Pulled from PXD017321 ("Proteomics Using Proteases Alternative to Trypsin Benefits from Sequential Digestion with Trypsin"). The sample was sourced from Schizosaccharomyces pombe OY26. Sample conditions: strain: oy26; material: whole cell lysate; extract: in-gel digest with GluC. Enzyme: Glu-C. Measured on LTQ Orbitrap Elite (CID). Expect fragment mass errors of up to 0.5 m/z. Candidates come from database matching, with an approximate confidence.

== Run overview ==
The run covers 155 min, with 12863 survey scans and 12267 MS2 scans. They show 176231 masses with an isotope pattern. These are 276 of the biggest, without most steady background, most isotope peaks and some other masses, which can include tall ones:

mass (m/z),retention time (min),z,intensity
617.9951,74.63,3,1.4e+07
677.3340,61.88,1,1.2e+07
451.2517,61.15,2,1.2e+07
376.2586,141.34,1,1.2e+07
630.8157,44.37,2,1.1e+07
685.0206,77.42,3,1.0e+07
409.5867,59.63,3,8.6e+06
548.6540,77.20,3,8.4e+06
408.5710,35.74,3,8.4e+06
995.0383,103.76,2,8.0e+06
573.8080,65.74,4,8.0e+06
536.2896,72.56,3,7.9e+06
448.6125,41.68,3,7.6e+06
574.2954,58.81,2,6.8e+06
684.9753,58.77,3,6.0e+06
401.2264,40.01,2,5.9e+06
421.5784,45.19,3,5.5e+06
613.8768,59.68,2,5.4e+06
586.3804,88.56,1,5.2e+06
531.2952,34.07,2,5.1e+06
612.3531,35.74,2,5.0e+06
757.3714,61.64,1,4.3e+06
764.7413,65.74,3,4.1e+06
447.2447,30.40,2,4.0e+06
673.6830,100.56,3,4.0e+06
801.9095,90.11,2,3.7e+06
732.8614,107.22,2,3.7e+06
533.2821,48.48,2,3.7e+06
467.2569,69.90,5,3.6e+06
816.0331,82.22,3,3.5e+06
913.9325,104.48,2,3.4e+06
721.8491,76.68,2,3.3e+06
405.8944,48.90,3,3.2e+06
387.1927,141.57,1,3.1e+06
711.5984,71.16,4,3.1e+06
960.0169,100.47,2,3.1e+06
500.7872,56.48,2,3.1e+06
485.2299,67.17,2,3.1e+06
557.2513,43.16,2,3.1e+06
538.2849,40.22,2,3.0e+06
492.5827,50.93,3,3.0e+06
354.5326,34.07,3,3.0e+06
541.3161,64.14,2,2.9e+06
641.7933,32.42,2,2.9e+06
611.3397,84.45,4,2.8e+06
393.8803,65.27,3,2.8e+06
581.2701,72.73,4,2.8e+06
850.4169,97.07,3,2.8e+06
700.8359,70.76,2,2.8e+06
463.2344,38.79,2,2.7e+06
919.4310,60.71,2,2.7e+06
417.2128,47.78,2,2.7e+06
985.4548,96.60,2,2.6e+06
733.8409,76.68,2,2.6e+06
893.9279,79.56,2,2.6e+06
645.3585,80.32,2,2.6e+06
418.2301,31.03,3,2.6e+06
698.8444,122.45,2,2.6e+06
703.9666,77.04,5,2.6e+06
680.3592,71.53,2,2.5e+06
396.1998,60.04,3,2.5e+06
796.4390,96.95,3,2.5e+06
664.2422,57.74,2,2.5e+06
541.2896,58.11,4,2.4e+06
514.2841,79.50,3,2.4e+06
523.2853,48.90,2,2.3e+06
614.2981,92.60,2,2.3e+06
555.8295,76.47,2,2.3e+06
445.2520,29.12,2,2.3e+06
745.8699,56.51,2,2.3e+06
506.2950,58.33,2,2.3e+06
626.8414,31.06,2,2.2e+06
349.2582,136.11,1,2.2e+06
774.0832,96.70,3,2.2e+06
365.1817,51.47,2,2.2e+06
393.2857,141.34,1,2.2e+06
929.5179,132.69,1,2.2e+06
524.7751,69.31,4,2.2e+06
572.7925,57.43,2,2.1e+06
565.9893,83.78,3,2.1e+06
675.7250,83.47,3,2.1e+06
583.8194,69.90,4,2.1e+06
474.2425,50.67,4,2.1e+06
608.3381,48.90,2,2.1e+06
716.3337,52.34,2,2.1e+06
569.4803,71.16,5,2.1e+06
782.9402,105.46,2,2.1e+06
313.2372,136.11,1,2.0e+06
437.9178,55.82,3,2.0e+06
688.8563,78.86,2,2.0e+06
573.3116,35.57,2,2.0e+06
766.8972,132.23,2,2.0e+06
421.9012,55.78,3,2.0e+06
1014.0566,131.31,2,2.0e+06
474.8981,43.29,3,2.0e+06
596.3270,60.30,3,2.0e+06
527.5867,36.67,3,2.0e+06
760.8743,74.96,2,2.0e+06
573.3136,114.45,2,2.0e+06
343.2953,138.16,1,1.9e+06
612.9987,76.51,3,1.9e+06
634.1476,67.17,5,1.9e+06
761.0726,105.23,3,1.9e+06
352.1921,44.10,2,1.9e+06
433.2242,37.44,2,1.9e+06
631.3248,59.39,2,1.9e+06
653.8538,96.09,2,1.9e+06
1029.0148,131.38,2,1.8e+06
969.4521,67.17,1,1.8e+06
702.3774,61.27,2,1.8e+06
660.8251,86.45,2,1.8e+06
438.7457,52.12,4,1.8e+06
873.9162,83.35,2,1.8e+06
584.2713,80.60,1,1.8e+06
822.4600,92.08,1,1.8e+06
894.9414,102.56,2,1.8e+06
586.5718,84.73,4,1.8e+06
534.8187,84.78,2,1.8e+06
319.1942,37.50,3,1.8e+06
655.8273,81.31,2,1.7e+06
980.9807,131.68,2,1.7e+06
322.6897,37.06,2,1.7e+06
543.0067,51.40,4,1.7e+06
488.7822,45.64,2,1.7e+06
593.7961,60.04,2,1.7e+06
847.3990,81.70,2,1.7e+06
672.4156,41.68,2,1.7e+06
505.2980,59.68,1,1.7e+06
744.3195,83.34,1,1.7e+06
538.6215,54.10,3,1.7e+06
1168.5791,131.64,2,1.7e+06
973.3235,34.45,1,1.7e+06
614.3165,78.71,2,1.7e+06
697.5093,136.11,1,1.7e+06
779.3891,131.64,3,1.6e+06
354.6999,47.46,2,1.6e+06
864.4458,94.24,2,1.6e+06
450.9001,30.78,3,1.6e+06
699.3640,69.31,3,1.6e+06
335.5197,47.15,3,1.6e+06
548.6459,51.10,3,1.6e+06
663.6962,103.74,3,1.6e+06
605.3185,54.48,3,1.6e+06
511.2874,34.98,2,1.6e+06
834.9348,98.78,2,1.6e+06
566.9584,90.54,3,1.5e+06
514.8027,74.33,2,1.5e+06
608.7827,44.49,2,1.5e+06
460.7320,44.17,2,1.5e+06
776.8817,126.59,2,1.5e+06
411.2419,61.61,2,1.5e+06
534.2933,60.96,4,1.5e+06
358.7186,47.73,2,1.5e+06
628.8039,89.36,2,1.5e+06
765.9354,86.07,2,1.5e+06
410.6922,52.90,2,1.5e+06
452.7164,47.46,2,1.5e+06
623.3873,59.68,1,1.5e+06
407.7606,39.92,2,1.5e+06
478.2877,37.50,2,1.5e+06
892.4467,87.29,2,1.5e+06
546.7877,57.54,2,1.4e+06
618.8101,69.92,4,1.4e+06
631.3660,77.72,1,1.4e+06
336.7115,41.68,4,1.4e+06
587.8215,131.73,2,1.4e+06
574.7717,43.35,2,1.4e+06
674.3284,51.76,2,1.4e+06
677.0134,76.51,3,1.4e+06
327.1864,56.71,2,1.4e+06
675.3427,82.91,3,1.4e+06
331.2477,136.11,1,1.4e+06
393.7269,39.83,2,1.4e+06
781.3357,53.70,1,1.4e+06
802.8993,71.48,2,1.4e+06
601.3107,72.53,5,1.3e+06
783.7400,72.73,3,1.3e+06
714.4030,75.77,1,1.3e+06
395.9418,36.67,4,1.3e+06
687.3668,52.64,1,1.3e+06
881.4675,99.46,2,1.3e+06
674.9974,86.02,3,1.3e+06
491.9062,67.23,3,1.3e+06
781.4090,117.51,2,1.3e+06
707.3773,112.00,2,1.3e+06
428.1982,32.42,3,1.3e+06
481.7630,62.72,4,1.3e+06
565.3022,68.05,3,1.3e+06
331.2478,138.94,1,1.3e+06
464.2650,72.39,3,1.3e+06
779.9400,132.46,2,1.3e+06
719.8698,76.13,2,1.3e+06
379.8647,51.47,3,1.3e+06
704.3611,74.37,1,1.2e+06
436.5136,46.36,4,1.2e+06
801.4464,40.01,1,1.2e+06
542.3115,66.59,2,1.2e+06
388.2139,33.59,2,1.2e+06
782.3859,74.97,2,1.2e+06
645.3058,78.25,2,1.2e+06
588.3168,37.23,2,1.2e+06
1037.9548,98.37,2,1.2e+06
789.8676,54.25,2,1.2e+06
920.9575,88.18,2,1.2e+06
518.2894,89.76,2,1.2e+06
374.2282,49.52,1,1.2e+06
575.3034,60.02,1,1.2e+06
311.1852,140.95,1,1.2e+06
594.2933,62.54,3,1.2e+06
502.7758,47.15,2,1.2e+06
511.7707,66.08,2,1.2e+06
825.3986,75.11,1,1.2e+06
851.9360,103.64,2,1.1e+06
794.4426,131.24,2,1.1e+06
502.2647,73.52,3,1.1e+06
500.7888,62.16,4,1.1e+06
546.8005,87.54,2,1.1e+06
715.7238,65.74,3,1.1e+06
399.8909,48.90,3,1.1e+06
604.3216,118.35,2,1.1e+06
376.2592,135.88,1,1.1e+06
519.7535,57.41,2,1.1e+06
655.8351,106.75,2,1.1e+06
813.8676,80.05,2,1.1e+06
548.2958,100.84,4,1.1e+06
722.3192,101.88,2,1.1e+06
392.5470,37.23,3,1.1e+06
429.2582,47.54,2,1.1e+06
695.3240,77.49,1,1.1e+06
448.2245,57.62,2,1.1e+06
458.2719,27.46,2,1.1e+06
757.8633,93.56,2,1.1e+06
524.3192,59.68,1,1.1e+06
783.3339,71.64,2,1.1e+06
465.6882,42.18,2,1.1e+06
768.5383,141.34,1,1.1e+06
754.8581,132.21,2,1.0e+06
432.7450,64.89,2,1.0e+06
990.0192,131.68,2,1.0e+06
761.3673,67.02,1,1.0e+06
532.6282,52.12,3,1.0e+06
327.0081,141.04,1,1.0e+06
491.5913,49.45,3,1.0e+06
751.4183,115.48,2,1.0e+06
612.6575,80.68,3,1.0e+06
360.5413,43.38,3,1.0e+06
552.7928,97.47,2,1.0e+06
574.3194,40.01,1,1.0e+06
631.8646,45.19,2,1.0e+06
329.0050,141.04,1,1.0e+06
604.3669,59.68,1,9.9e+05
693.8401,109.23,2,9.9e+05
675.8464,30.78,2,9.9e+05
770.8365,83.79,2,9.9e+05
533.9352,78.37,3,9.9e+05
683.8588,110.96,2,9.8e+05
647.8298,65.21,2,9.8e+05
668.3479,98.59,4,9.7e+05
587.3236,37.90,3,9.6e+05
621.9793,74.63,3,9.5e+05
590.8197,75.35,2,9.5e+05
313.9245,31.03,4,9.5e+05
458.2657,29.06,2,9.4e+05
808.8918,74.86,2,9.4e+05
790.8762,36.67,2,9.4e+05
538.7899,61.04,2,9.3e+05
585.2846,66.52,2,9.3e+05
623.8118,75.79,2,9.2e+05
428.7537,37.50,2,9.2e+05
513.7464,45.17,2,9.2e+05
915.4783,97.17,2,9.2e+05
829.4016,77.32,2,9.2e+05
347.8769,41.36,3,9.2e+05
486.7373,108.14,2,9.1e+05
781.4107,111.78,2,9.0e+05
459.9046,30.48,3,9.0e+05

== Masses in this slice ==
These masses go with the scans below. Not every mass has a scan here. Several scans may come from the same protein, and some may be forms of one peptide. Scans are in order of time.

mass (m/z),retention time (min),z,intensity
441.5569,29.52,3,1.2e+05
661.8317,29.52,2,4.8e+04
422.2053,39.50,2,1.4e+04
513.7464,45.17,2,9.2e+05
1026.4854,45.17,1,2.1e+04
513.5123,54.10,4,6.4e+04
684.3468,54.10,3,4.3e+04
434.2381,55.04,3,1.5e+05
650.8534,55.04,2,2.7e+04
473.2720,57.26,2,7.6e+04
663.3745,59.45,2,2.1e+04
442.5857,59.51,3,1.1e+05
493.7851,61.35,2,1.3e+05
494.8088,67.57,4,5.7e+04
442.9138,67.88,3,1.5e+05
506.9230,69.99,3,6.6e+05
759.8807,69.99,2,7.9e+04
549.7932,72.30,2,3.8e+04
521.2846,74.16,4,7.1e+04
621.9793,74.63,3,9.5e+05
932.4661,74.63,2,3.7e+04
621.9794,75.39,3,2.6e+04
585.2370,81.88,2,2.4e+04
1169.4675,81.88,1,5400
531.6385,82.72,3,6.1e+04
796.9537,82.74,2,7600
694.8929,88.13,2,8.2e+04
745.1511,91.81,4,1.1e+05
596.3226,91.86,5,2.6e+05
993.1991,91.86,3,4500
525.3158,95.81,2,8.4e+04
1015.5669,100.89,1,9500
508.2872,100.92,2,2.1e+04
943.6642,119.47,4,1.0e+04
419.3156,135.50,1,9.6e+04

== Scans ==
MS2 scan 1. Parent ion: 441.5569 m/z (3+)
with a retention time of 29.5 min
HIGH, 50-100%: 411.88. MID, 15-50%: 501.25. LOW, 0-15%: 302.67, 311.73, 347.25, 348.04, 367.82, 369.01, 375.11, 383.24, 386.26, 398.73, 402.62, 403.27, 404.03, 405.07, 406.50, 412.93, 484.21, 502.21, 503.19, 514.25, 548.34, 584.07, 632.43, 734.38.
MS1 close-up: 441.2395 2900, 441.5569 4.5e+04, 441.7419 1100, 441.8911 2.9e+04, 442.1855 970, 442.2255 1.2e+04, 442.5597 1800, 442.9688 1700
Peak identities: 375.11 [y3 +RAE], 411.88 [y7²⁺], 501.25 [b5], 484.21 [b5-NH3], 502.21 [b5 13C]
Best candidate: RASADAGYRRAE
Assignment confidence: near certain
Source protein: Small ribosomal subunit protein eS10A (rps1001, O14112)

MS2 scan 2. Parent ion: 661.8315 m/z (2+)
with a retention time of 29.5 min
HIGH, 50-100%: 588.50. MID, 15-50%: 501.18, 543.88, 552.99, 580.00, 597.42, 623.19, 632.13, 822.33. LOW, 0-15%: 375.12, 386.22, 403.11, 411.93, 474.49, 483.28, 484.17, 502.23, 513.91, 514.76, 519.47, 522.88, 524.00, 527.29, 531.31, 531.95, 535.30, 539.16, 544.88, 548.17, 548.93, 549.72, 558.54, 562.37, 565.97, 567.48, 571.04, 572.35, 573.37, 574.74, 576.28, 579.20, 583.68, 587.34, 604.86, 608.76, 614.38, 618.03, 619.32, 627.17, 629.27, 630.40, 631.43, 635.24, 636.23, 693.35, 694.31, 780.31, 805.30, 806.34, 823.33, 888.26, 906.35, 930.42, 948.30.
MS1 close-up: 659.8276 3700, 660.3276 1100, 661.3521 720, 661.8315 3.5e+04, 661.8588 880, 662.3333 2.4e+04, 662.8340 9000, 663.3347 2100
Peak identities: 375.12 [y3 +RAE], 531.31 [y4 +R], 822.33 [y7 +AGY], 386.22 [b4], 501.18 [b5 +D], 572.35 [b6 +A], 629.27 [b7 +G], 552.99 [b10²⁺ +YRR], 588.50 [b11²⁺ +A], 483.28 [b5-H2O], 484.17 [b5-NH3], 930.42 [b9-H2O], 502.23 [b5 13C], 823.33 [y7 13C]
Best candidate: RASADAGYRRAE
Assignment confidence: near certain
Source protein: Small ribosomal subunit protein eS10A (rps1001, O14112)

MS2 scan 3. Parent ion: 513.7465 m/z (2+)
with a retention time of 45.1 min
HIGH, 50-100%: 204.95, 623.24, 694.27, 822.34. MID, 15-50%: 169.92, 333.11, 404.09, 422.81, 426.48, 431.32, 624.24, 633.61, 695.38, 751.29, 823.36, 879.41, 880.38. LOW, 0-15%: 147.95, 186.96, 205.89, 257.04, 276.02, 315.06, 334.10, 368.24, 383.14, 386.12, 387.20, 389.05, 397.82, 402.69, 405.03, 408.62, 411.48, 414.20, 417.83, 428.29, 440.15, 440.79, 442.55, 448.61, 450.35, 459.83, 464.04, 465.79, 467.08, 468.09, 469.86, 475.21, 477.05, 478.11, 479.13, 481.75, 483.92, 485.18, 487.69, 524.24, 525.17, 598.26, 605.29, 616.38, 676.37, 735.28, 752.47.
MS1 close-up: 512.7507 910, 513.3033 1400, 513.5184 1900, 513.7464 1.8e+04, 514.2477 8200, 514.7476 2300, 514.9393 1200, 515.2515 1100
Peak identities: 147.95 [y1 +E], 204.95 [y2 +G], 276.02 [y3 +A], 333.11 [y4 +G], 404.09 [y5 +A], 616.38 [y7 +IV], 524.24 [b5], 623.24 [b6 +V], 694.27 [b7 +A], 751.29 [b8 +G], 822.34 [b9 +A], 879.41 [b10 +G], 440.15 [b10²⁺], 186.96 [y2-H2O], 315.06 [y4-H2O], 386.12 [y5-H2O], 485.18 [y6-H2O], 598.26 [y7-H2O], 735.28 [y8-H2O], 605.29 [b6-H2O], 676.37 [b7-H2O], 383.14 [a4], 387.20 [y5-H2O 13C], 405.03 [y5 13C], 525.17 [b5 13C], 624.24 [b6 13C], 695.38 [b7 13C], 752.47 [b8 13C], 823.36 [b9 13C], 880.38 [b10 13C]
Best candidate: SGEHIVAGAGE
Assignment confidence: near certain
Source protein: Elongation factor 2 (eft201, O14460)

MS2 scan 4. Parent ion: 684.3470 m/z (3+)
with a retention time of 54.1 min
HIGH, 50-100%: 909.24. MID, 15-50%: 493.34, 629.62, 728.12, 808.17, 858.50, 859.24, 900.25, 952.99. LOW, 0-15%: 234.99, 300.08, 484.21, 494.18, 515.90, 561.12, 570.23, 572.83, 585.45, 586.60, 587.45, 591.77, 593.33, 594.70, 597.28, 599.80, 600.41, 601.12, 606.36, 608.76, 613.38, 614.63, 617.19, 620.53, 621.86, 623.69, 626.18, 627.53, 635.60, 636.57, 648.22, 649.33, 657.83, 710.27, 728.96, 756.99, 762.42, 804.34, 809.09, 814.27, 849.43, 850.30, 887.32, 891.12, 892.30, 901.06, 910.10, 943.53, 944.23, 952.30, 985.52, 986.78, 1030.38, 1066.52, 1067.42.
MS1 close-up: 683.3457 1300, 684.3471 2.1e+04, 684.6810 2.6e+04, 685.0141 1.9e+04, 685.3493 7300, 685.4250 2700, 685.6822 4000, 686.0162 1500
Peak identities: 234.99 [y2 +SE], 597.28 [y5 +C(cam)TT], 710.27 [y6 +L], 1066.52 [y9 +PC(cam)V], 985.52 [b9], 493.34 [b9²⁺], 728.12 [b13²⁺], 808.17 [b14²⁺ +C(cam)], 858.50 [b15²⁺ +T], 909.24 [b16²⁺ +T], 952.99 [b17²⁺ +S], 849.43 [b15-H2O²⁺], 900.25 [b16-H2O²⁺], 943.53 [b17-H2O²⁺]
Best candidate: GLKRLSKSDPC(cam)VLC(cam)TTSE
Assignment confidence: very likely
Source protein: Elongation factor 2 (eft201, O14460)

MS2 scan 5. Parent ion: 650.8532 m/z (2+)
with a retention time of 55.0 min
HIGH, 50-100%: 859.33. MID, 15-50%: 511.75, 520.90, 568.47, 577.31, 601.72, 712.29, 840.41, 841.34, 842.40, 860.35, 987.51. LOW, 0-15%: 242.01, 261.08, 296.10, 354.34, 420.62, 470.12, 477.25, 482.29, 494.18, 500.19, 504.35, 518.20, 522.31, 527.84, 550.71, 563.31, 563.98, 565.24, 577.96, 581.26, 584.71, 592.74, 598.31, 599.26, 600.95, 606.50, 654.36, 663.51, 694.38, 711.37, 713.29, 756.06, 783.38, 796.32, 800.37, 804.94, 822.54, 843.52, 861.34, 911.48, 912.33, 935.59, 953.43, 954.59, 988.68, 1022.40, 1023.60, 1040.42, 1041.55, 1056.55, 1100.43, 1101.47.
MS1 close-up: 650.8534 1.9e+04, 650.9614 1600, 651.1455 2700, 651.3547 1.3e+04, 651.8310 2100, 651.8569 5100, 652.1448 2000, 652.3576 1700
Peak identities: 261.08 [y2 +LE], 518.20 [y4 +KE], 859.33 [y7 +PDE], 987.51 [y8 +K], 494.18 [y8²⁺], 1100.43 [y9 +I], 654.36 [b6], 783.38 [b7 +E], 911.48 [b8 +K], 1040.42 [b9 +E], 520.90 [b9²⁺], 577.31 [b10²⁺ +L], 500.19 [y4-H2O], 842.40 [y7-NH3], 296.10 [b3-H2O], 522.31 [b5-NH3], 1022.40 [b9-H2O], 843.52 [y7-NH3 13C], 860.35 [y7 13C], 912.33 [b8 13C], 988.68 [y8 13C], 1041.55 [b9 13C], 1101.47 [y9 13C]
Best candidate: VTIKPDEKELE
Assignment confidence: near certain
Source protein: Elongation factor 2 (eft201, O14460)

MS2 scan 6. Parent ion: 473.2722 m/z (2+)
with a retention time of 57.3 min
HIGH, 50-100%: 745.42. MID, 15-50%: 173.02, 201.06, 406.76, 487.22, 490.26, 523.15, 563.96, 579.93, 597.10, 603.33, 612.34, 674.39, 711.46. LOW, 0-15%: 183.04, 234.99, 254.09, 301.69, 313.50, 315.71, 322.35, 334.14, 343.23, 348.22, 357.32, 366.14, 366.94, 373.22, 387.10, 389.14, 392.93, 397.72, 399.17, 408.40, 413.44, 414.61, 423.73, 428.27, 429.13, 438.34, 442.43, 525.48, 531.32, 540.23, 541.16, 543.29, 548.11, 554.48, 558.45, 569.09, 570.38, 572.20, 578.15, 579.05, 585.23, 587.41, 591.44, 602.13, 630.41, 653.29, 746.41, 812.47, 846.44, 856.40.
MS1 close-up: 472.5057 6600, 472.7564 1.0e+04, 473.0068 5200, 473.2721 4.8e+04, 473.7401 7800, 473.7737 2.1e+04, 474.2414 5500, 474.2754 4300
Peak identities: 234.99 [y2 +TD], 334.14 [y3 +V], 490.26 [y4 +R], 603.33 [y5 +L], 674.39 [y6 +A], 745.42 [y7 +A], 373.22 [y7²⁺], 846.44 [y8 +T], 423.73 [y8²⁺], 201.06 [b2 +VT], 343.23 [b4 +AA], 612.34 [b6 +LR], 711.46 [b7 +V], 812.47 [b8 +T], 406.76 [b8²⁺], 183.04 [b2-H2O], 254.09 [b3-H2O], 438.34 [b5-H2O], 173.02 [a2], 428.27 [a5], 746.41 [y7 13C]
Best candidate: VTAALRVTD
Assignment confidence: near certain
Source protein: Elongation factor 2 (eft201, O14460)

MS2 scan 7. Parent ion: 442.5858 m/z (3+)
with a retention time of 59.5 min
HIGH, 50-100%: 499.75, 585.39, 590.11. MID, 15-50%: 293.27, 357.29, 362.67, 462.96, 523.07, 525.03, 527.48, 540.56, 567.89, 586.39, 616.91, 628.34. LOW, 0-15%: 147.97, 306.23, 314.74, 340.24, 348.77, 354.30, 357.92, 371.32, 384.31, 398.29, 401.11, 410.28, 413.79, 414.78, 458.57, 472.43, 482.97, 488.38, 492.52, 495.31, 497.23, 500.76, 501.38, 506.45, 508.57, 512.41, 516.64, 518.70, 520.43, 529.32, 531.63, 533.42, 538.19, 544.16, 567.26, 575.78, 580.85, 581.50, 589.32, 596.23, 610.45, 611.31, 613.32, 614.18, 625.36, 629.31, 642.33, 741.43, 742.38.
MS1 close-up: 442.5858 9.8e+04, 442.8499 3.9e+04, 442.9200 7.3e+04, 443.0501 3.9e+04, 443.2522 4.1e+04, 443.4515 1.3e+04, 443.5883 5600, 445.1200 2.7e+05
Peak identities: 147.97 [y1 +E], 488.38 [y4 +KLV], 585.39 [y5 +P], 293.27 [y5²⁺], 628.34 [b6], 314.74 [b6²⁺], 741.43 [b7 +L], 540.56 [b10²⁺ +PKL], 590.11 [b11²⁺ +V], 495.31 [b5-H2O], 371.32 [b7²⁺ or a4], 586.39 [y5 13C], 629.31 [b6 13C], 742.38 [b7 13C]
Best candidate: VKNGNDLPKLVE
Assignment confidence: near certain
Source protein: Elongation factor 2 (eft201, O14460)

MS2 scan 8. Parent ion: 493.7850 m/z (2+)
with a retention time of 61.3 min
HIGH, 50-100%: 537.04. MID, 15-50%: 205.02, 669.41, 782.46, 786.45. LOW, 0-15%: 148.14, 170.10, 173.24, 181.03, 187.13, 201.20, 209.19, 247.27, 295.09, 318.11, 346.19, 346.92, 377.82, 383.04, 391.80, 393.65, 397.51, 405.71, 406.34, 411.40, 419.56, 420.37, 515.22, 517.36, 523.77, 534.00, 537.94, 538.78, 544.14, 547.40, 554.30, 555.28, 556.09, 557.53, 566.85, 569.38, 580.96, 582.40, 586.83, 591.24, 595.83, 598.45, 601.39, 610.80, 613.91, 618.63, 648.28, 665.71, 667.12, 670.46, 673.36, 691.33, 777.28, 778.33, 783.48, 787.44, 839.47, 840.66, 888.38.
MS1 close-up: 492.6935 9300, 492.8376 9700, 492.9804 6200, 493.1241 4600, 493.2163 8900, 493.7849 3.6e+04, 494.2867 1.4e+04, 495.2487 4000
Peak identities: 148.14 [y1 +E], 205.02 [y2 +G], 318.11 [y3 +L], 673.36 [y6 +RQA], 786.45 [y7 +L], 201.20 [b2 +TV], 598.45 [b5 +LRQ], 669.41 [b6 +A], 782.46 [b7 +L], 839.47 [b8 +G], 187.13 [y2-H2O], 173.24 [a2], 670.46 [b6 13C], 783.48 [b7 13C], 787.44 [y7 13C], 840.66 [b8 13C]
Best candidate: TVLRQALGE
Assignment confidence: near certain
Source protein: Elongation factor 2 (eft201, O14460)

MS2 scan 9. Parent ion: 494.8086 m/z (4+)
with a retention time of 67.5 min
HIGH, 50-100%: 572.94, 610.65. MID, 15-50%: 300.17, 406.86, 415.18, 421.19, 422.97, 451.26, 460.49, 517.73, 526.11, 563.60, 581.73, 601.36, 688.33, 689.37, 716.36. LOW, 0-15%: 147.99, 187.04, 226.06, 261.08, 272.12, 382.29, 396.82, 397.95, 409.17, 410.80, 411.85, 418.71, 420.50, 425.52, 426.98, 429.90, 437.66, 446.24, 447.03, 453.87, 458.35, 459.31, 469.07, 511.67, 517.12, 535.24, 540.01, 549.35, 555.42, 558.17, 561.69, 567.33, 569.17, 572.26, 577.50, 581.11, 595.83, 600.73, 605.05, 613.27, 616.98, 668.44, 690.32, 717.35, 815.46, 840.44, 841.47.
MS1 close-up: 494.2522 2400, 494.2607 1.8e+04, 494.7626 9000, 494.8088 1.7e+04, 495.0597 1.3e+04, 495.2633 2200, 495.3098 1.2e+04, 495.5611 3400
Peak identities: 147.99 [y1 +E], 261.08 [y2 +L], 601.36 [y5 +RAL], 716.36 [y6 +D], 815.46 [y7 +V], 410.80 [b7²⁺], 460.49 [b8²⁺ +V], 581.73 [b10²⁺ +NK], 421.19 [b11³⁺ +V], 688.33 [b12²⁺ +D], 535.24 [b14³⁺ +RA], 610.65 [b16³⁺ +LL], 451.26 [b8-H2O²⁺], 517.73 [b9²⁺ or y14³⁺], 717.35 [y6 13C]
Best candidate: RIRPVVVVNKVDRALLE
Assignment confidence: near certain
Source protein: Elongation factor 2 (eft201, O14460)

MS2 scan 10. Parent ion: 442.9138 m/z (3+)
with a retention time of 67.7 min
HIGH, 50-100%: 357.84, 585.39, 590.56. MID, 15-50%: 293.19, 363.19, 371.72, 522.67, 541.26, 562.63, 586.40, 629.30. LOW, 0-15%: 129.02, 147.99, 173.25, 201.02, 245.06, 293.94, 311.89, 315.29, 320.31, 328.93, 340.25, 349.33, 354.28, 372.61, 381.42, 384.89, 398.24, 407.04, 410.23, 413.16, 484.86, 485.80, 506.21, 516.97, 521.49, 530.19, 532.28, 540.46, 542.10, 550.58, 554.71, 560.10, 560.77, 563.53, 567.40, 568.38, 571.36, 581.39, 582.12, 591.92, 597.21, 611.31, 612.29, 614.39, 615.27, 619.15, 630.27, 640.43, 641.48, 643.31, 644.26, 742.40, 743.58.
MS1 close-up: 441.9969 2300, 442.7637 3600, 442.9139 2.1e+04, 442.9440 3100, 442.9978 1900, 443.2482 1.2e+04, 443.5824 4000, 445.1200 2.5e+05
Relative to scan 7, this peptide measures about 0.98 Da heavier. Recurring here: scan 7's b11²⁺, y1, y5 and y5²⁺.
Peak identities: 147.99 [y1 +E], 585.39 [y5], 293.19 [y5²⁺], 614.39 [y11²⁺], 629.30 [b6], 742.40 [b7 +L], 371.72 [b7²⁺], 541.26 [b10²⁺ +PKL], 590.56 [b11²⁺ +V], 567.40 [y5-H2O], 315.29 [b6²⁺ or a3], 586.40 [y5 13C], 630.27 [b6 13C], 743.58 [b7 13C]
Best candidate: VKN(deam)GNDLPKLVE
Assignment confidence: likely
Alternatives: VKNGN(deam)DLPKLVE, long shot
The fragments leave the site open.
Source protein: Elongation factor 2 (eft201, O14460)

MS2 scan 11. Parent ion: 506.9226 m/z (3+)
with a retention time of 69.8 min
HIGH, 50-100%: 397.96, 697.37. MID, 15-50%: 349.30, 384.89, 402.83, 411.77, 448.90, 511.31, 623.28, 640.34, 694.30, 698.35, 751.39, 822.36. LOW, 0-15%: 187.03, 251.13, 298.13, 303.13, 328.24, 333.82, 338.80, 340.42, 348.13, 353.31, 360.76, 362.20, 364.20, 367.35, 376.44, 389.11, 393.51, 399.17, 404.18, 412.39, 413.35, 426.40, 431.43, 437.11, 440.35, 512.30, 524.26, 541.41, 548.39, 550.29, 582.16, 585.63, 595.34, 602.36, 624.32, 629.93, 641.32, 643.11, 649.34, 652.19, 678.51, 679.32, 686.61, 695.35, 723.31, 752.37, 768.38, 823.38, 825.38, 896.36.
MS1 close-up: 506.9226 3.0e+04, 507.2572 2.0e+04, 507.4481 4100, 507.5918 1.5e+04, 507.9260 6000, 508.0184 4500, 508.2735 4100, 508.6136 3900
Against scan 3, this peptide measures about 492.27 Da heavier. The peaks in common include that scan's b5, b7, b8 and b9. Moved by the same mass: that scan's y1 to 640.34 (y5 here), y2 to 697.37 (y6 here), y3 to 768.38 (y7 here), y4 to 825.38 (y8 here), y5 to 896.36 (y9 here).
Peak identities: 511.31 [y4], 640.34 [y5 +E], 697.37 [y6 +G], 349.30 [y6²⁺], 768.38 [y7 +A], 384.89 [y7²⁺], 825.38 [y8 +G], 413.35 [y8²⁺], 896.36 [y9 +A], 448.90 [y9²⁺], 524.26 [b5], 694.30 [b7 +VA], 751.39 [b8 +G], 822.36 [b9 +A], 411.77 [b9²⁺], 629.93 [b13²⁺], 338.80 [b7-H2O²⁺], 367.35 [b8-H2O²⁺], 402.83 [b9-H2O²⁺], 431.43 [b10-H2O²⁺], 595.34 [a6], 623.28 [b6 or y12²⁺], 512.30 [y4 13C], 641.32 [y5 13C], 695.35 [b7 13C], 698.35 [y6 13C], 752.37 [b8 13C], 823.38 [b9 13C]
Best candidate: SGEHIVAGAGELHLE
Assignment confidence: near certain
Source protein: Elongation factor 2 (eft201, O14460)

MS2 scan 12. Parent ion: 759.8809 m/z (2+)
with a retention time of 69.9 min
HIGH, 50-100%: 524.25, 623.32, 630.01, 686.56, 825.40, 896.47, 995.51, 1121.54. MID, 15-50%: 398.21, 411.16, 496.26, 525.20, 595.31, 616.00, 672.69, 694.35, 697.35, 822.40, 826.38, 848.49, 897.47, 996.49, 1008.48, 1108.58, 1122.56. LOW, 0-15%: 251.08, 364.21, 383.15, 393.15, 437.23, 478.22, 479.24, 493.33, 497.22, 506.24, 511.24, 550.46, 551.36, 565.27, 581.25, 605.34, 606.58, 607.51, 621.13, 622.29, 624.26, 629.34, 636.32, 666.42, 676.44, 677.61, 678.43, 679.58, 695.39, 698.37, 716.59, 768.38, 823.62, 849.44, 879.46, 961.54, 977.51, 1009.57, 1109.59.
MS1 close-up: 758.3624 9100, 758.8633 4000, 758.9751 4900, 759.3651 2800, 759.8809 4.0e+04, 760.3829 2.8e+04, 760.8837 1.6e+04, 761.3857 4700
The same neutral mass as scan 11, in a different charge state and at about the same time. Shared peaks include scan 11's b7, b9, b13²⁺, y4, y6, y7, y8 and y9.
Peak identities: 398.21 [y3 +HLE], 511.24 [y4 +L], 697.35 [y6 +GE], 768.38 [y7 +A], 825.40 [y8 +G], 896.47 [y9 +A], 995.51 [y10 +V], 1108.58 [y11 +I], 716.59 [y14²⁺ +GEH], 411.16 [b4], 524.25 [b5 +I], 623.32 [b6 +V], 694.35 [b7 +A], 822.40 [b9 +GA], 879.46 [b10 +G], 1008.48 [b11 +E], 1121.54 [b12 +L], 630.01 [b13²⁺ +H], 686.56 [b14²⁺ +L], 493.33 [y4-H2O], 977.51 [y10-H2O], 393.15 [b4-H2O], 506.24 [b5-H2O], 605.34 [b6-H2O], 676.44 [b7-H2O], 383.15 [a4], 496.26 [a5], 595.31 [a6], 525.20 [b5 13C], 624.26 [b6 13C], 695.39 [b7 13C], 698.37 [y6 13C], 826.38 [y8 13C], 897.47 [y9 13C], 996.49 [y10 13C], 1009.57 [b11 13C], 1109.59 [y11 13C], 1122.56 [b12 13C]
Best candidate: SGEHIVAGAGELHLE
Assignment confidence: near certain
Source protein: Elongation factor 2 (eft201, O14460)

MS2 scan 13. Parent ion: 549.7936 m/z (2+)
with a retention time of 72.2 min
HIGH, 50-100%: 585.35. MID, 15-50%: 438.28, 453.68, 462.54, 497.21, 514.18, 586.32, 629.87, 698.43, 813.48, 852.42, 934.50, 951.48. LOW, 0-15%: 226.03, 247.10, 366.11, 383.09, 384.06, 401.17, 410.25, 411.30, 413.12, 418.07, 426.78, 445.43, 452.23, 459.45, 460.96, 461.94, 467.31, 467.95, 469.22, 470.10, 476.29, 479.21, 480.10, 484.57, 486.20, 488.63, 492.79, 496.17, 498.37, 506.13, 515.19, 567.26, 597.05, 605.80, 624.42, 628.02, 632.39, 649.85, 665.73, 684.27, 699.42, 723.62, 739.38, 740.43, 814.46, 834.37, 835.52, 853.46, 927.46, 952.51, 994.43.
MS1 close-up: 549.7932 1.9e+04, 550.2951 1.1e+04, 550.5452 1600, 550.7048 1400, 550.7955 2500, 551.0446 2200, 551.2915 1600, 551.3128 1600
Relative to scan 7, this peptide measures about 227.16 Da lighter. Recurring here: scan 7's y5. Moved by the same mass, divided by the ion's charge: that scan's b6 to 401.17 (b4 here), b7 to 514.18 (b5 here), b10²⁺ to 426.78 (b8²⁺ here), b11²⁺ to 476.29 (b9²⁺ here).
Peak identities: 247.10 [y2 +VE], 585.35 [y5 +PKL], 698.43 [y6 +L], 813.48 [y7 +D], 927.46 [y8 +N], 492.79 [y9²⁺ +G], 401.17 [b4], 514.18 [b5 +L], 739.38 [b7 +PK], 852.42 [b8 +L], 426.78 [b8²⁺], 951.48 [b9 +V], 476.29 [b9²⁺], 567.26 [y5-H2O], 383.09 [b4-H2O], 384.06 [b4-NH3], 496.17 [b5-H2O], 497.21 [b5-NH3], 834.37 [b8-H2O], 835.52 [b8-NH3], 934.50 [b9-NH3], 486.20 [a5], 498.37 [b5-NH3 13C], 515.19 [b5 13C], 586.32 [y5 13C], 699.42 [y6 13C], 814.46 [y7 13C], 853.46 [b8 13C], 952.51 [b9 13C]
Best candidate: NGNDLPKLVE
Assignment confidence: near certain
Source protein: Elongation factor 2 (eft201, O14460)

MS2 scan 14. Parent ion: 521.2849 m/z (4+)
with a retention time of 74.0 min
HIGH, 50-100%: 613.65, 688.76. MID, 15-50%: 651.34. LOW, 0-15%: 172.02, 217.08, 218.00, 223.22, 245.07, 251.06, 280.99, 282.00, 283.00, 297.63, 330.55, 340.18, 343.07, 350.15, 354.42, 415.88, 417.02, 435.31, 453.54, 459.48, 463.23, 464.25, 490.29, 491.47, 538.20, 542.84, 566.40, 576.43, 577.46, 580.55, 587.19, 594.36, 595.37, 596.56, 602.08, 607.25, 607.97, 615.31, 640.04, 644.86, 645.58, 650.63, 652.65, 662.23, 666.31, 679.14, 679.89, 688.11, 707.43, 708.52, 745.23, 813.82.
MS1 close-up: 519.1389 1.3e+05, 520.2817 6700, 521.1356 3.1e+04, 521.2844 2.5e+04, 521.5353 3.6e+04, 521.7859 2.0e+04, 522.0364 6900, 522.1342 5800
Peak identities: 538.20 [y4], 596.56 [y10²⁺], 688.76 [y12²⁺ +PS], 459.48 [y12³⁺], 745.23 [y13²⁺ +L], 542.84 [y14³⁺ +H], 580.55 [y15³⁺ +L], 613.65 [y16³⁺ +V], 651.34 [y17³⁺ +I], 245.07 [b2 +MI], 594.36 [b5 +VLH], 707.43 [b6 +L], 354.42 [b6²⁺], 644.86 [b12²⁺], 576.43 [b5-H2O], 217.08 [a2], 595.37 [b5 13C], 708.52 [b6 13C]
Best candidate: MIVLHLPSPKTAQQYRAE
Assignment confidence: near certain
Source protein: Elongation factor 2 (eft201, O14460)

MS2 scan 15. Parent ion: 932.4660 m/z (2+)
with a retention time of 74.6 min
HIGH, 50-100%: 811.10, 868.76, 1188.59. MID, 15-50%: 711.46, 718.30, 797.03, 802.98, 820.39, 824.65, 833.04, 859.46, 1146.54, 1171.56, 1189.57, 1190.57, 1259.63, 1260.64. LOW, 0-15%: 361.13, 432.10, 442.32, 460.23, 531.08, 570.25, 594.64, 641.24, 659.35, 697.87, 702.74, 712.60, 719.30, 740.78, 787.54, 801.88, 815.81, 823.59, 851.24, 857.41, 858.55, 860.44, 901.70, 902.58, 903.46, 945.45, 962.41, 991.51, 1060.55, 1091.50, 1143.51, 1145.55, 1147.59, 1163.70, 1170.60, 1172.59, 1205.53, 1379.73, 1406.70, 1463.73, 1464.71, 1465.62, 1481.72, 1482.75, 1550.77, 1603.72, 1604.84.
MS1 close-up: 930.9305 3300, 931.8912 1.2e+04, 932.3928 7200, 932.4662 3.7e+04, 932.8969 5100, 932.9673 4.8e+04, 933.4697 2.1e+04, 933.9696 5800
Peak identities: 718.30 [y7], 1205.53 [y11], 740.78 [y14²⁺ +GFA], 833.04 [y16²⁺ +PS], 868.76 [y17²⁺ +A], 659.35 [b8], 1146.54 [b12], 1464.71 [b16], 811.10 [b17²⁺ +R], 857.41 [y8-NH3], 1091.50 [y10-NH3], 1188.59 [y11-NH3], 1259.63 [y12-NH3], 1406.70 [y13-NH3], 1463.73 [y14-NH3], 1550.77 [y15-NH3], 570.25 [b7-H2O], 641.24 [b8-H2O], 1603.72 [b17-NH3], 962.41 [a11], 1379.73 [a15], 859.46 [b18²⁺ or y17-H2O²⁺], 719.30 [y7 13C], 1147.59 [b12 13C], 1189.57 [y11-NH3 13C], 1465.62 [b16 13C], 1604.84 [b17-NH3 13C]
Best candidate: GAAPSGFAPSFRGGFGRPQ
Assignment confidence: near certain
Source protein: Small ribosomal subunit protein eS10A (rps1001, O14112)

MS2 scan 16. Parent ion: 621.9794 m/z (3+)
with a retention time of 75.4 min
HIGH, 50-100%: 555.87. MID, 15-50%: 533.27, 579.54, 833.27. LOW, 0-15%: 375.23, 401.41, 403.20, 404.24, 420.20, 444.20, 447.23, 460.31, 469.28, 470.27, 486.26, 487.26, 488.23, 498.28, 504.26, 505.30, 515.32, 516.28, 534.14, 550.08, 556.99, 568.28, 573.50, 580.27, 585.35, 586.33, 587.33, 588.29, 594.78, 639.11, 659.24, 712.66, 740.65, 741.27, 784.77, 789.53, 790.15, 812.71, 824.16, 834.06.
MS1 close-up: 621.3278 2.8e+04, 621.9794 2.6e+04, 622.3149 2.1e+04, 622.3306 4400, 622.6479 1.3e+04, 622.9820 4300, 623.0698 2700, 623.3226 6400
Peak identities: 639.11 [y12²⁺], 712.66 [y13²⁺ +F], 741.27 [y14²⁺ +G], 784.77 [y15²⁺ +S], 833.27 [y16²⁺ +P], 555.87 [y16³⁺], 579.54 [y17³⁺ +A], 586.33 [y5-H2O], 587.33 [y5-H2O 13C]
Best candidate: GAAPSGFAPSFRGGFGRPQ
Assignment confidence: very likely
Source protein: Small ribosomal subunit protein eS10A (rps1001, O14112)

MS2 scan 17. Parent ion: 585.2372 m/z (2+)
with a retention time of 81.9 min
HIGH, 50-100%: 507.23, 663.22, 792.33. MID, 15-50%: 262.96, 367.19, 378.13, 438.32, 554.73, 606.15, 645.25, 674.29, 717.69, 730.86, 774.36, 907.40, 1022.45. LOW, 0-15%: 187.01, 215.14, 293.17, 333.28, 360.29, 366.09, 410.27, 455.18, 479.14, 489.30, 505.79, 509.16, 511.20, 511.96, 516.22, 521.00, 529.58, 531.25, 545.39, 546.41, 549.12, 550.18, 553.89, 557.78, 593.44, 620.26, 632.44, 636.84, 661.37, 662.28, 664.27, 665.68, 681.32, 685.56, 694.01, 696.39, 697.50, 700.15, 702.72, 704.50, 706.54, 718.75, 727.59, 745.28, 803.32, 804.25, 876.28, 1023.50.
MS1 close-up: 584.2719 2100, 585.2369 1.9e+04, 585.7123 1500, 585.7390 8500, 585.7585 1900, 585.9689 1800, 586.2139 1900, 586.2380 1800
Peak identities: 262.96 [y2 +DE], 378.13 [y3 +D], 509.16 [y4 +M], 606.15 [y5 +P], 663.22 [y6 +G], 215.14 [b2 +TL], 507.23 [b4 +YE], 661.37 [b6 +GP], 907.40 [b8 +MD], 1022.45 [b9 +D], 645.25 [y6-H2O], 489.30 [b4-H2O], 774.36 [b7-H2O], 187.01 [a2], 792.33 [y7 or b7], 664.27 [y6 13C], 1023.50 [b9 13C]
Best candidate: TLYEGPMDDE
Assignment confidence: near certain
Source protein: Elongation factor 2 (eft201, O14460)

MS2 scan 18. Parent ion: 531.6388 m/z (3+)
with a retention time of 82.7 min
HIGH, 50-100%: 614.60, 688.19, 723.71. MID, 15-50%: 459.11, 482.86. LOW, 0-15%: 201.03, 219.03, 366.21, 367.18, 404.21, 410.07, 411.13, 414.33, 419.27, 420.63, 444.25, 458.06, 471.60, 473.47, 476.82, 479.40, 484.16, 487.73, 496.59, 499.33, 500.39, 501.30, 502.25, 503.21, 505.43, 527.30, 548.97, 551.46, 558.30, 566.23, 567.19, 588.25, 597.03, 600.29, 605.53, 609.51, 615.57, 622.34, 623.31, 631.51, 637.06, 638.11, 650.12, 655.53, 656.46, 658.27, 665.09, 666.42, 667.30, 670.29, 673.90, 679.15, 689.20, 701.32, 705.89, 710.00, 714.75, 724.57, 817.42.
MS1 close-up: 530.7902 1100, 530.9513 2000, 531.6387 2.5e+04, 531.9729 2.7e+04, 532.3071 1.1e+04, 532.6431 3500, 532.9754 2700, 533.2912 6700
Peak identities: 219.03 [y2 +AE], 366.21 [y3 +F], 566.23 [y5 +SL], 527.30 [b5], 655.53 [b6 +K], 614.60 [b12²⁺], 688.19 [b13²⁺ +F], 459.11 [b13³⁺], 723.71 [b14²⁺ +A], 482.86 [b14³⁺], 499.33 [a5], 404.21 [b12-H2O³⁺ or b12-NH3³⁺], 679.15 [b13-H2O²⁺ or y6], 714.75 [b14-H2O²⁺ or b14-NH3²⁺], 367.18 [y3 13C], 567.19 [y5 13C], 656.46 [b6 13C]
Best candidate: RGVTIKSTAISLFAE
Assignment confidence: near certain
Source protein: Elongation factor 2 (eft201, O14460)

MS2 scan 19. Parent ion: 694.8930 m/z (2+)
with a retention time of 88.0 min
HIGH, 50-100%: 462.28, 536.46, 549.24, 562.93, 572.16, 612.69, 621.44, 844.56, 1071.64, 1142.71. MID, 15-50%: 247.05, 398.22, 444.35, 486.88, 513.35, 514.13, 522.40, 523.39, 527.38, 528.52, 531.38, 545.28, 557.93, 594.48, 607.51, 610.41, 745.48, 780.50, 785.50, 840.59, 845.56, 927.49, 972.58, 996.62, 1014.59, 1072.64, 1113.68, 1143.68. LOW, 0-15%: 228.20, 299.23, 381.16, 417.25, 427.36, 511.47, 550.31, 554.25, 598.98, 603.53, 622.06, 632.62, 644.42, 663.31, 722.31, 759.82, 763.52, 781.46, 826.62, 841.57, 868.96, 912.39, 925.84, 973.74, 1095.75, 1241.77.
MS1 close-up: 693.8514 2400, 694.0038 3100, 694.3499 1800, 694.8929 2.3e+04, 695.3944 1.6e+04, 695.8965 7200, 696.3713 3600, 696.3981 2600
Peak identities: 247.05 [y2 +VE], 417.25 [y4 +VA], 545.28 [y5 +Q], 644.42 [y6 +V], 840.59 [y8 +PV], 927.49 [y9 +S], 1113.68 [y11 +SV], 462.28 [b4], 549.24 [b5 +S], 745.48 [b7 +PV], 844.56 [b8 +V], 972.58 [b9 +Q], 1071.64 [b10 +V], 536.46 [b10²⁺], 1142.71 [b11 +A], 1241.77 [b12 +V], 621.44 [b12²⁺], 444.35 [b4-H2O], 531.38 [b5-H2O], 550.31 [b5 13C], 841.57 [y8 13C], 845.56 [b8 13C], 973.74 [b9 13C], 1072.64 [b10 13C], 1143.68 [b11 13C]
Best candidate: KFSVSPVVQVAVE
Assignment confidence: near certain
Source protein: Elongation factor 2 (eft201, O14460)

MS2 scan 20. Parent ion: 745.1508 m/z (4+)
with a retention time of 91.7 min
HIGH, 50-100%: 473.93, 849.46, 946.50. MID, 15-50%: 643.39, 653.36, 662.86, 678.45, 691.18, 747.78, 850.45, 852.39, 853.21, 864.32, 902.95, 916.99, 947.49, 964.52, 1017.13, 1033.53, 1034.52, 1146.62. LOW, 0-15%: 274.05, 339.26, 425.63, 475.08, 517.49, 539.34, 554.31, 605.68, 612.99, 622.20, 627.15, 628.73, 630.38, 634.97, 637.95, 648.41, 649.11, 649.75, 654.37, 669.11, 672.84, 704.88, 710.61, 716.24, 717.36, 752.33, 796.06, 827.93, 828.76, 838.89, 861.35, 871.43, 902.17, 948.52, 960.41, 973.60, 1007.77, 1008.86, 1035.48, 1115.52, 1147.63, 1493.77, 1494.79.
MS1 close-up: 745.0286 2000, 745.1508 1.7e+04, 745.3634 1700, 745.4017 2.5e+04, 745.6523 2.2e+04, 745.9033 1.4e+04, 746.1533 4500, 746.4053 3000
Peak identities: 554.31 [y4], 653.36 [y5 +V], 752.33 [y6 +V], 849.46 [y7 +P], 946.50 [y8 +P], 473.93 [y8²⁺], 1033.53 [y9 +S], 517.49 [y9²⁺], 1146.62 [y10 +I], 637.95 [y11²⁺ +K], 827.93 [y15²⁺], 902.17 [y24³⁺], 274.05 [b2 +IC(cam)], 630.38 [b5 +LKD], 871.43 [b7 +LQ], 1115.52 [b9 +ED], 627.15 [b10²⁺ +H], 691.18 [b12²⁺ +AG], 1493.77 [b13 +I], 747.78 [b13²⁺], 796.06 [b14²⁺ +P], 852.39 [b15²⁺ +L], 649.11 [b17³⁺ +KI], 710.61 [b19³⁺ +SP], 1007.77 [b18-H2O²⁺], 964.52 [b17-NH3²⁺ or b17-H2O²⁺], 654.37 [y5 13C], 850.45 [y7 13C], 947.49 [y8 13C], 1034.52 [y9 13C], 1147.63 [y10 13C], 1494.79 [b13 13C]
Best candidate: IC(cam)LKDLQEDHAGIPLKISPPVVSYRE
Assignment confidence: near certain
Source protein: Elongation factor 2 (eft201, O14460)

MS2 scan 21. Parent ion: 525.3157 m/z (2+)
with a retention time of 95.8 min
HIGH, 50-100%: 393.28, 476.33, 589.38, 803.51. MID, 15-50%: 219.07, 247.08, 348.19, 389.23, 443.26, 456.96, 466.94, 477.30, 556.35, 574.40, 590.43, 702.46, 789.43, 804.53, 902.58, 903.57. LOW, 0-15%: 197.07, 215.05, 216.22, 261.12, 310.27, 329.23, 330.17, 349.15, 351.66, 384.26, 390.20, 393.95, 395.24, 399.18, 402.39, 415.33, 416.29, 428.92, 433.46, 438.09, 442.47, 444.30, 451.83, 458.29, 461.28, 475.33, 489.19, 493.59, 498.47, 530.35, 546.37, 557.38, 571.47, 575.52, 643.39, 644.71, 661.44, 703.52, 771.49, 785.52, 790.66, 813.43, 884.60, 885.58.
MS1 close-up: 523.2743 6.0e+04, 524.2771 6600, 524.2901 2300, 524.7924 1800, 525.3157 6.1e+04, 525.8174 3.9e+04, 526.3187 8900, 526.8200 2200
Peak identities: 261.12 [y2 +LE], 389.23 [y3 +K], 476.33 [y4 +S], 589.38 [y5 +L], 702.46 [y6 +L], 803.51 [y7 +T], 402.39 [y7²⁺], 247.08 [b2 +VF], 348.19 [b3 +T], 461.28 [b4 +L], 574.40 [b5 +L], 661.44 [b6 +S], 789.43 [b7 +K], 902.58 [b8 +L], 458.29 [y4-H2O], 785.52 [y7-H2O], 466.94 [y8-H2O²⁺], 330.17 [b3-H2O], 443.26 [b4-H2O], 556.35 [b5-H2O], 643.39 [b6-H2O], 771.49 [b7-H2O], 884.60 [b8-H2O], 219.07 [a2], 546.37 [a5], 390.20 [y3 13C], 444.30 [b4-H2O 13C], 477.30 [y4 13C], 557.38 [b5-H2O 13C], 575.52 [b5 13C], 590.43 [y5 13C], 703.52 [y6 13C], 804.53 [y7 13C], 903.57 [b8 13C]
Best candidate: VFTLLSKLE
Assignment confidence: near certain
Source protein: Elongation factor 2 (eft201, O14460)

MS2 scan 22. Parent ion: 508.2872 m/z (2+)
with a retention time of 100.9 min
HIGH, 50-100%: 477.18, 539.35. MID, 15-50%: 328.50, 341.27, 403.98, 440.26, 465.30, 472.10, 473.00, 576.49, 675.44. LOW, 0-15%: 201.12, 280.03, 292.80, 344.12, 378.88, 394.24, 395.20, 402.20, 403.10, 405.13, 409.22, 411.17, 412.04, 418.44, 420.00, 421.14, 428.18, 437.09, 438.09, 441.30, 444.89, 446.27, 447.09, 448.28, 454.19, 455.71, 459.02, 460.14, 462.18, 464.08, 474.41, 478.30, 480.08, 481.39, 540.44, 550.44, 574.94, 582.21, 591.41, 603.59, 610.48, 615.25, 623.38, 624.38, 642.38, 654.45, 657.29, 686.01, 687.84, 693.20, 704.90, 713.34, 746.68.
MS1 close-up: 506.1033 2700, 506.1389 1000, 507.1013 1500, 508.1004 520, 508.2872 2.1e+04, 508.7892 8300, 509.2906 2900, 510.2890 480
Peak identities: 477.18 [y4], 576.49 [y5 +V], 675.44 [y6 +V], 341.27 [b4], 440.26 [b5 +V], 539.35 [b6 +V], 654.45 [b7 +D], 344.12 [y3-H2O], 441.30 [b5 13C], 478.30 [y4 13C], 540.44 [b6 13C]
Best candidate: GALVVVDTIE
Assignment confidence: very likely
Source protein: Elongation factor 2 (eft201, O14460)

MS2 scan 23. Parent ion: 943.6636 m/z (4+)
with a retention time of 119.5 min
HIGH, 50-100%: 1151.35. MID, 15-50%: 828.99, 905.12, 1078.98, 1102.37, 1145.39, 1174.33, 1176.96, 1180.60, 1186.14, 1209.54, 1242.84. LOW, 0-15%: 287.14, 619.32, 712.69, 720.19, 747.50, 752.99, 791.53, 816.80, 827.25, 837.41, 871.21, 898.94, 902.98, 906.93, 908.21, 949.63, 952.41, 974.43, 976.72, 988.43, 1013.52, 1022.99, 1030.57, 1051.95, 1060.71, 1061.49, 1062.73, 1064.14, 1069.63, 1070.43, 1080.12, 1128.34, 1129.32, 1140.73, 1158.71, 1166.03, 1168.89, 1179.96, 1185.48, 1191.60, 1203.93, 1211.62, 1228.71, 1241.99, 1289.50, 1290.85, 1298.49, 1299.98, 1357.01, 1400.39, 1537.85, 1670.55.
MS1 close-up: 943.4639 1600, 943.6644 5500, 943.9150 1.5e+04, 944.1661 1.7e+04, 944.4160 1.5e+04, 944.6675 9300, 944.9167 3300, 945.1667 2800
Peak identities: 974.43 [y9], 1061.49 [y10 +S], 1289.50 [y12 +ID], 1180.60 [y32³⁺], 837.41 [b7], 952.41 [b8 +D], 1211.62 [b10 +MK], 1078.98 [b19²⁺], 1185.48 [b21²⁺ +VN], 1241.99 [b22²⁺ +L], 1179.96 [b32³⁺], 1013.52 [b18-H2O²⁺], 1176.96 [b21-H2O²⁺ or b21-NH3²⁺]
Best candidate: MTDDDMKDMKEPADGTDFLVNLIDSPGHVDFSSE
Assignment confidence: very likely
Source protein: Elongation factor 2 (eft201, O14460)

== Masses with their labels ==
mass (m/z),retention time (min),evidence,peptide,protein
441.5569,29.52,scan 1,RASADAGYRRAE,rps1001
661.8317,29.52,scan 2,RASADAGYRRAE,rps1001
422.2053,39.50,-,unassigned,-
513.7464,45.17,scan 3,SGEHIVAGAGE,eft201
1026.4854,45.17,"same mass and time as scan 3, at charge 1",SGEHIVAGAGE,eft201
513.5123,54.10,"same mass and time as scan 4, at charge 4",GLKRLSKSDPC(cam)VLC(cam)TTSE,eft201
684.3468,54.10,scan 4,GLKRLSKSDPC(cam)VLC(cam)TTSE,eft201
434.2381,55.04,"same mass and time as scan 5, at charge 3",VTIKPDEKELE,eft201
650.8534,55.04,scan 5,VTIKPDEKELE,eft201
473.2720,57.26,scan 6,VTAALRVTD,eft201
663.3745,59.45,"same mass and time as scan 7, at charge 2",VKNGNDLPKLVE,eft201
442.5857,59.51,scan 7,VKNGNDLPKLVE,eft201
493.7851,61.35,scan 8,TVLRQALGE,eft201
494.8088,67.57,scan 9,RIRPVVVVNKVDRALLE,eft201
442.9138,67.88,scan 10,VKN(deam)GNDLPKLVE (site uncertain),eft201
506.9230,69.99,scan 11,SGEHIVAGAGELHLE,eft201
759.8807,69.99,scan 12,SGEHIVAGAGELHLE,eft201
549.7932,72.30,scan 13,NGNDLPKLVE,eft201
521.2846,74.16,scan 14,MIVLHLPSPKTAQQYRAE,eft201
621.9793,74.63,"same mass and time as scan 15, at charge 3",GAAPSGFAPSFRGGFGRPQ,rps1001
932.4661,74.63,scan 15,GAAPSGFAPSFRGGFGRPQ,rps1001
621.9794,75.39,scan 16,GAAPSGFAPSFRGGFGRPQ,rps1001
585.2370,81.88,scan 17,TLYEGPMDDE,eft201
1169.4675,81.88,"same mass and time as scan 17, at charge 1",TLYEGPMDDE,eft201
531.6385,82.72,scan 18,RGVTIKSTAISLFAE,eft201
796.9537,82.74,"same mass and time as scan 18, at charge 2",RGVTIKSTAISLFAE,eft201
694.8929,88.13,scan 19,KFSVSPVVQVAVE,eft201
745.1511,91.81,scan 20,IC(cam)LKDLQEDHAGIPLKISPPVVSYRE,eft201
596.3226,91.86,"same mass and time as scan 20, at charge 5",IC(cam)LKDLQEDHAGIPLKISPPVVSYRE,eft201
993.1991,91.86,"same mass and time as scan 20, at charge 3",IC(cam)LKDLQEDHAGIPLKISPPVVSYRE,eft201
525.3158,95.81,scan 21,VFTLLSKLE,eft201
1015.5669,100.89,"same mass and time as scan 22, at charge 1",GALVVVDTIE,eft201
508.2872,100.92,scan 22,GALVVVDTIE,eft201
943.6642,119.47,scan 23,MTDDDMKDMKEPADGTDFLVNLIDSPGHVDFSSE,eft201
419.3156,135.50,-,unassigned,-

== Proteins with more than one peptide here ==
- Scans 1, 2, 15 and 16: 2 peptides of Small ribosomal subunit protein eS10A (rps1001, O14112). These scans cover residues 110-121 and 126-144 of its 144 residues.
- Scans 3, 4, 5, 6, 7, 8, 9, 10, 11, 12, 13, 14, 17, 18, 19, 20, 21, 22 and 23: 17 peptides of Elongation factor 2 (eft201, O14460). These scans cover residues 66-133, 141-166, 296-315, 337-364 and 482-565 of its 842 residues.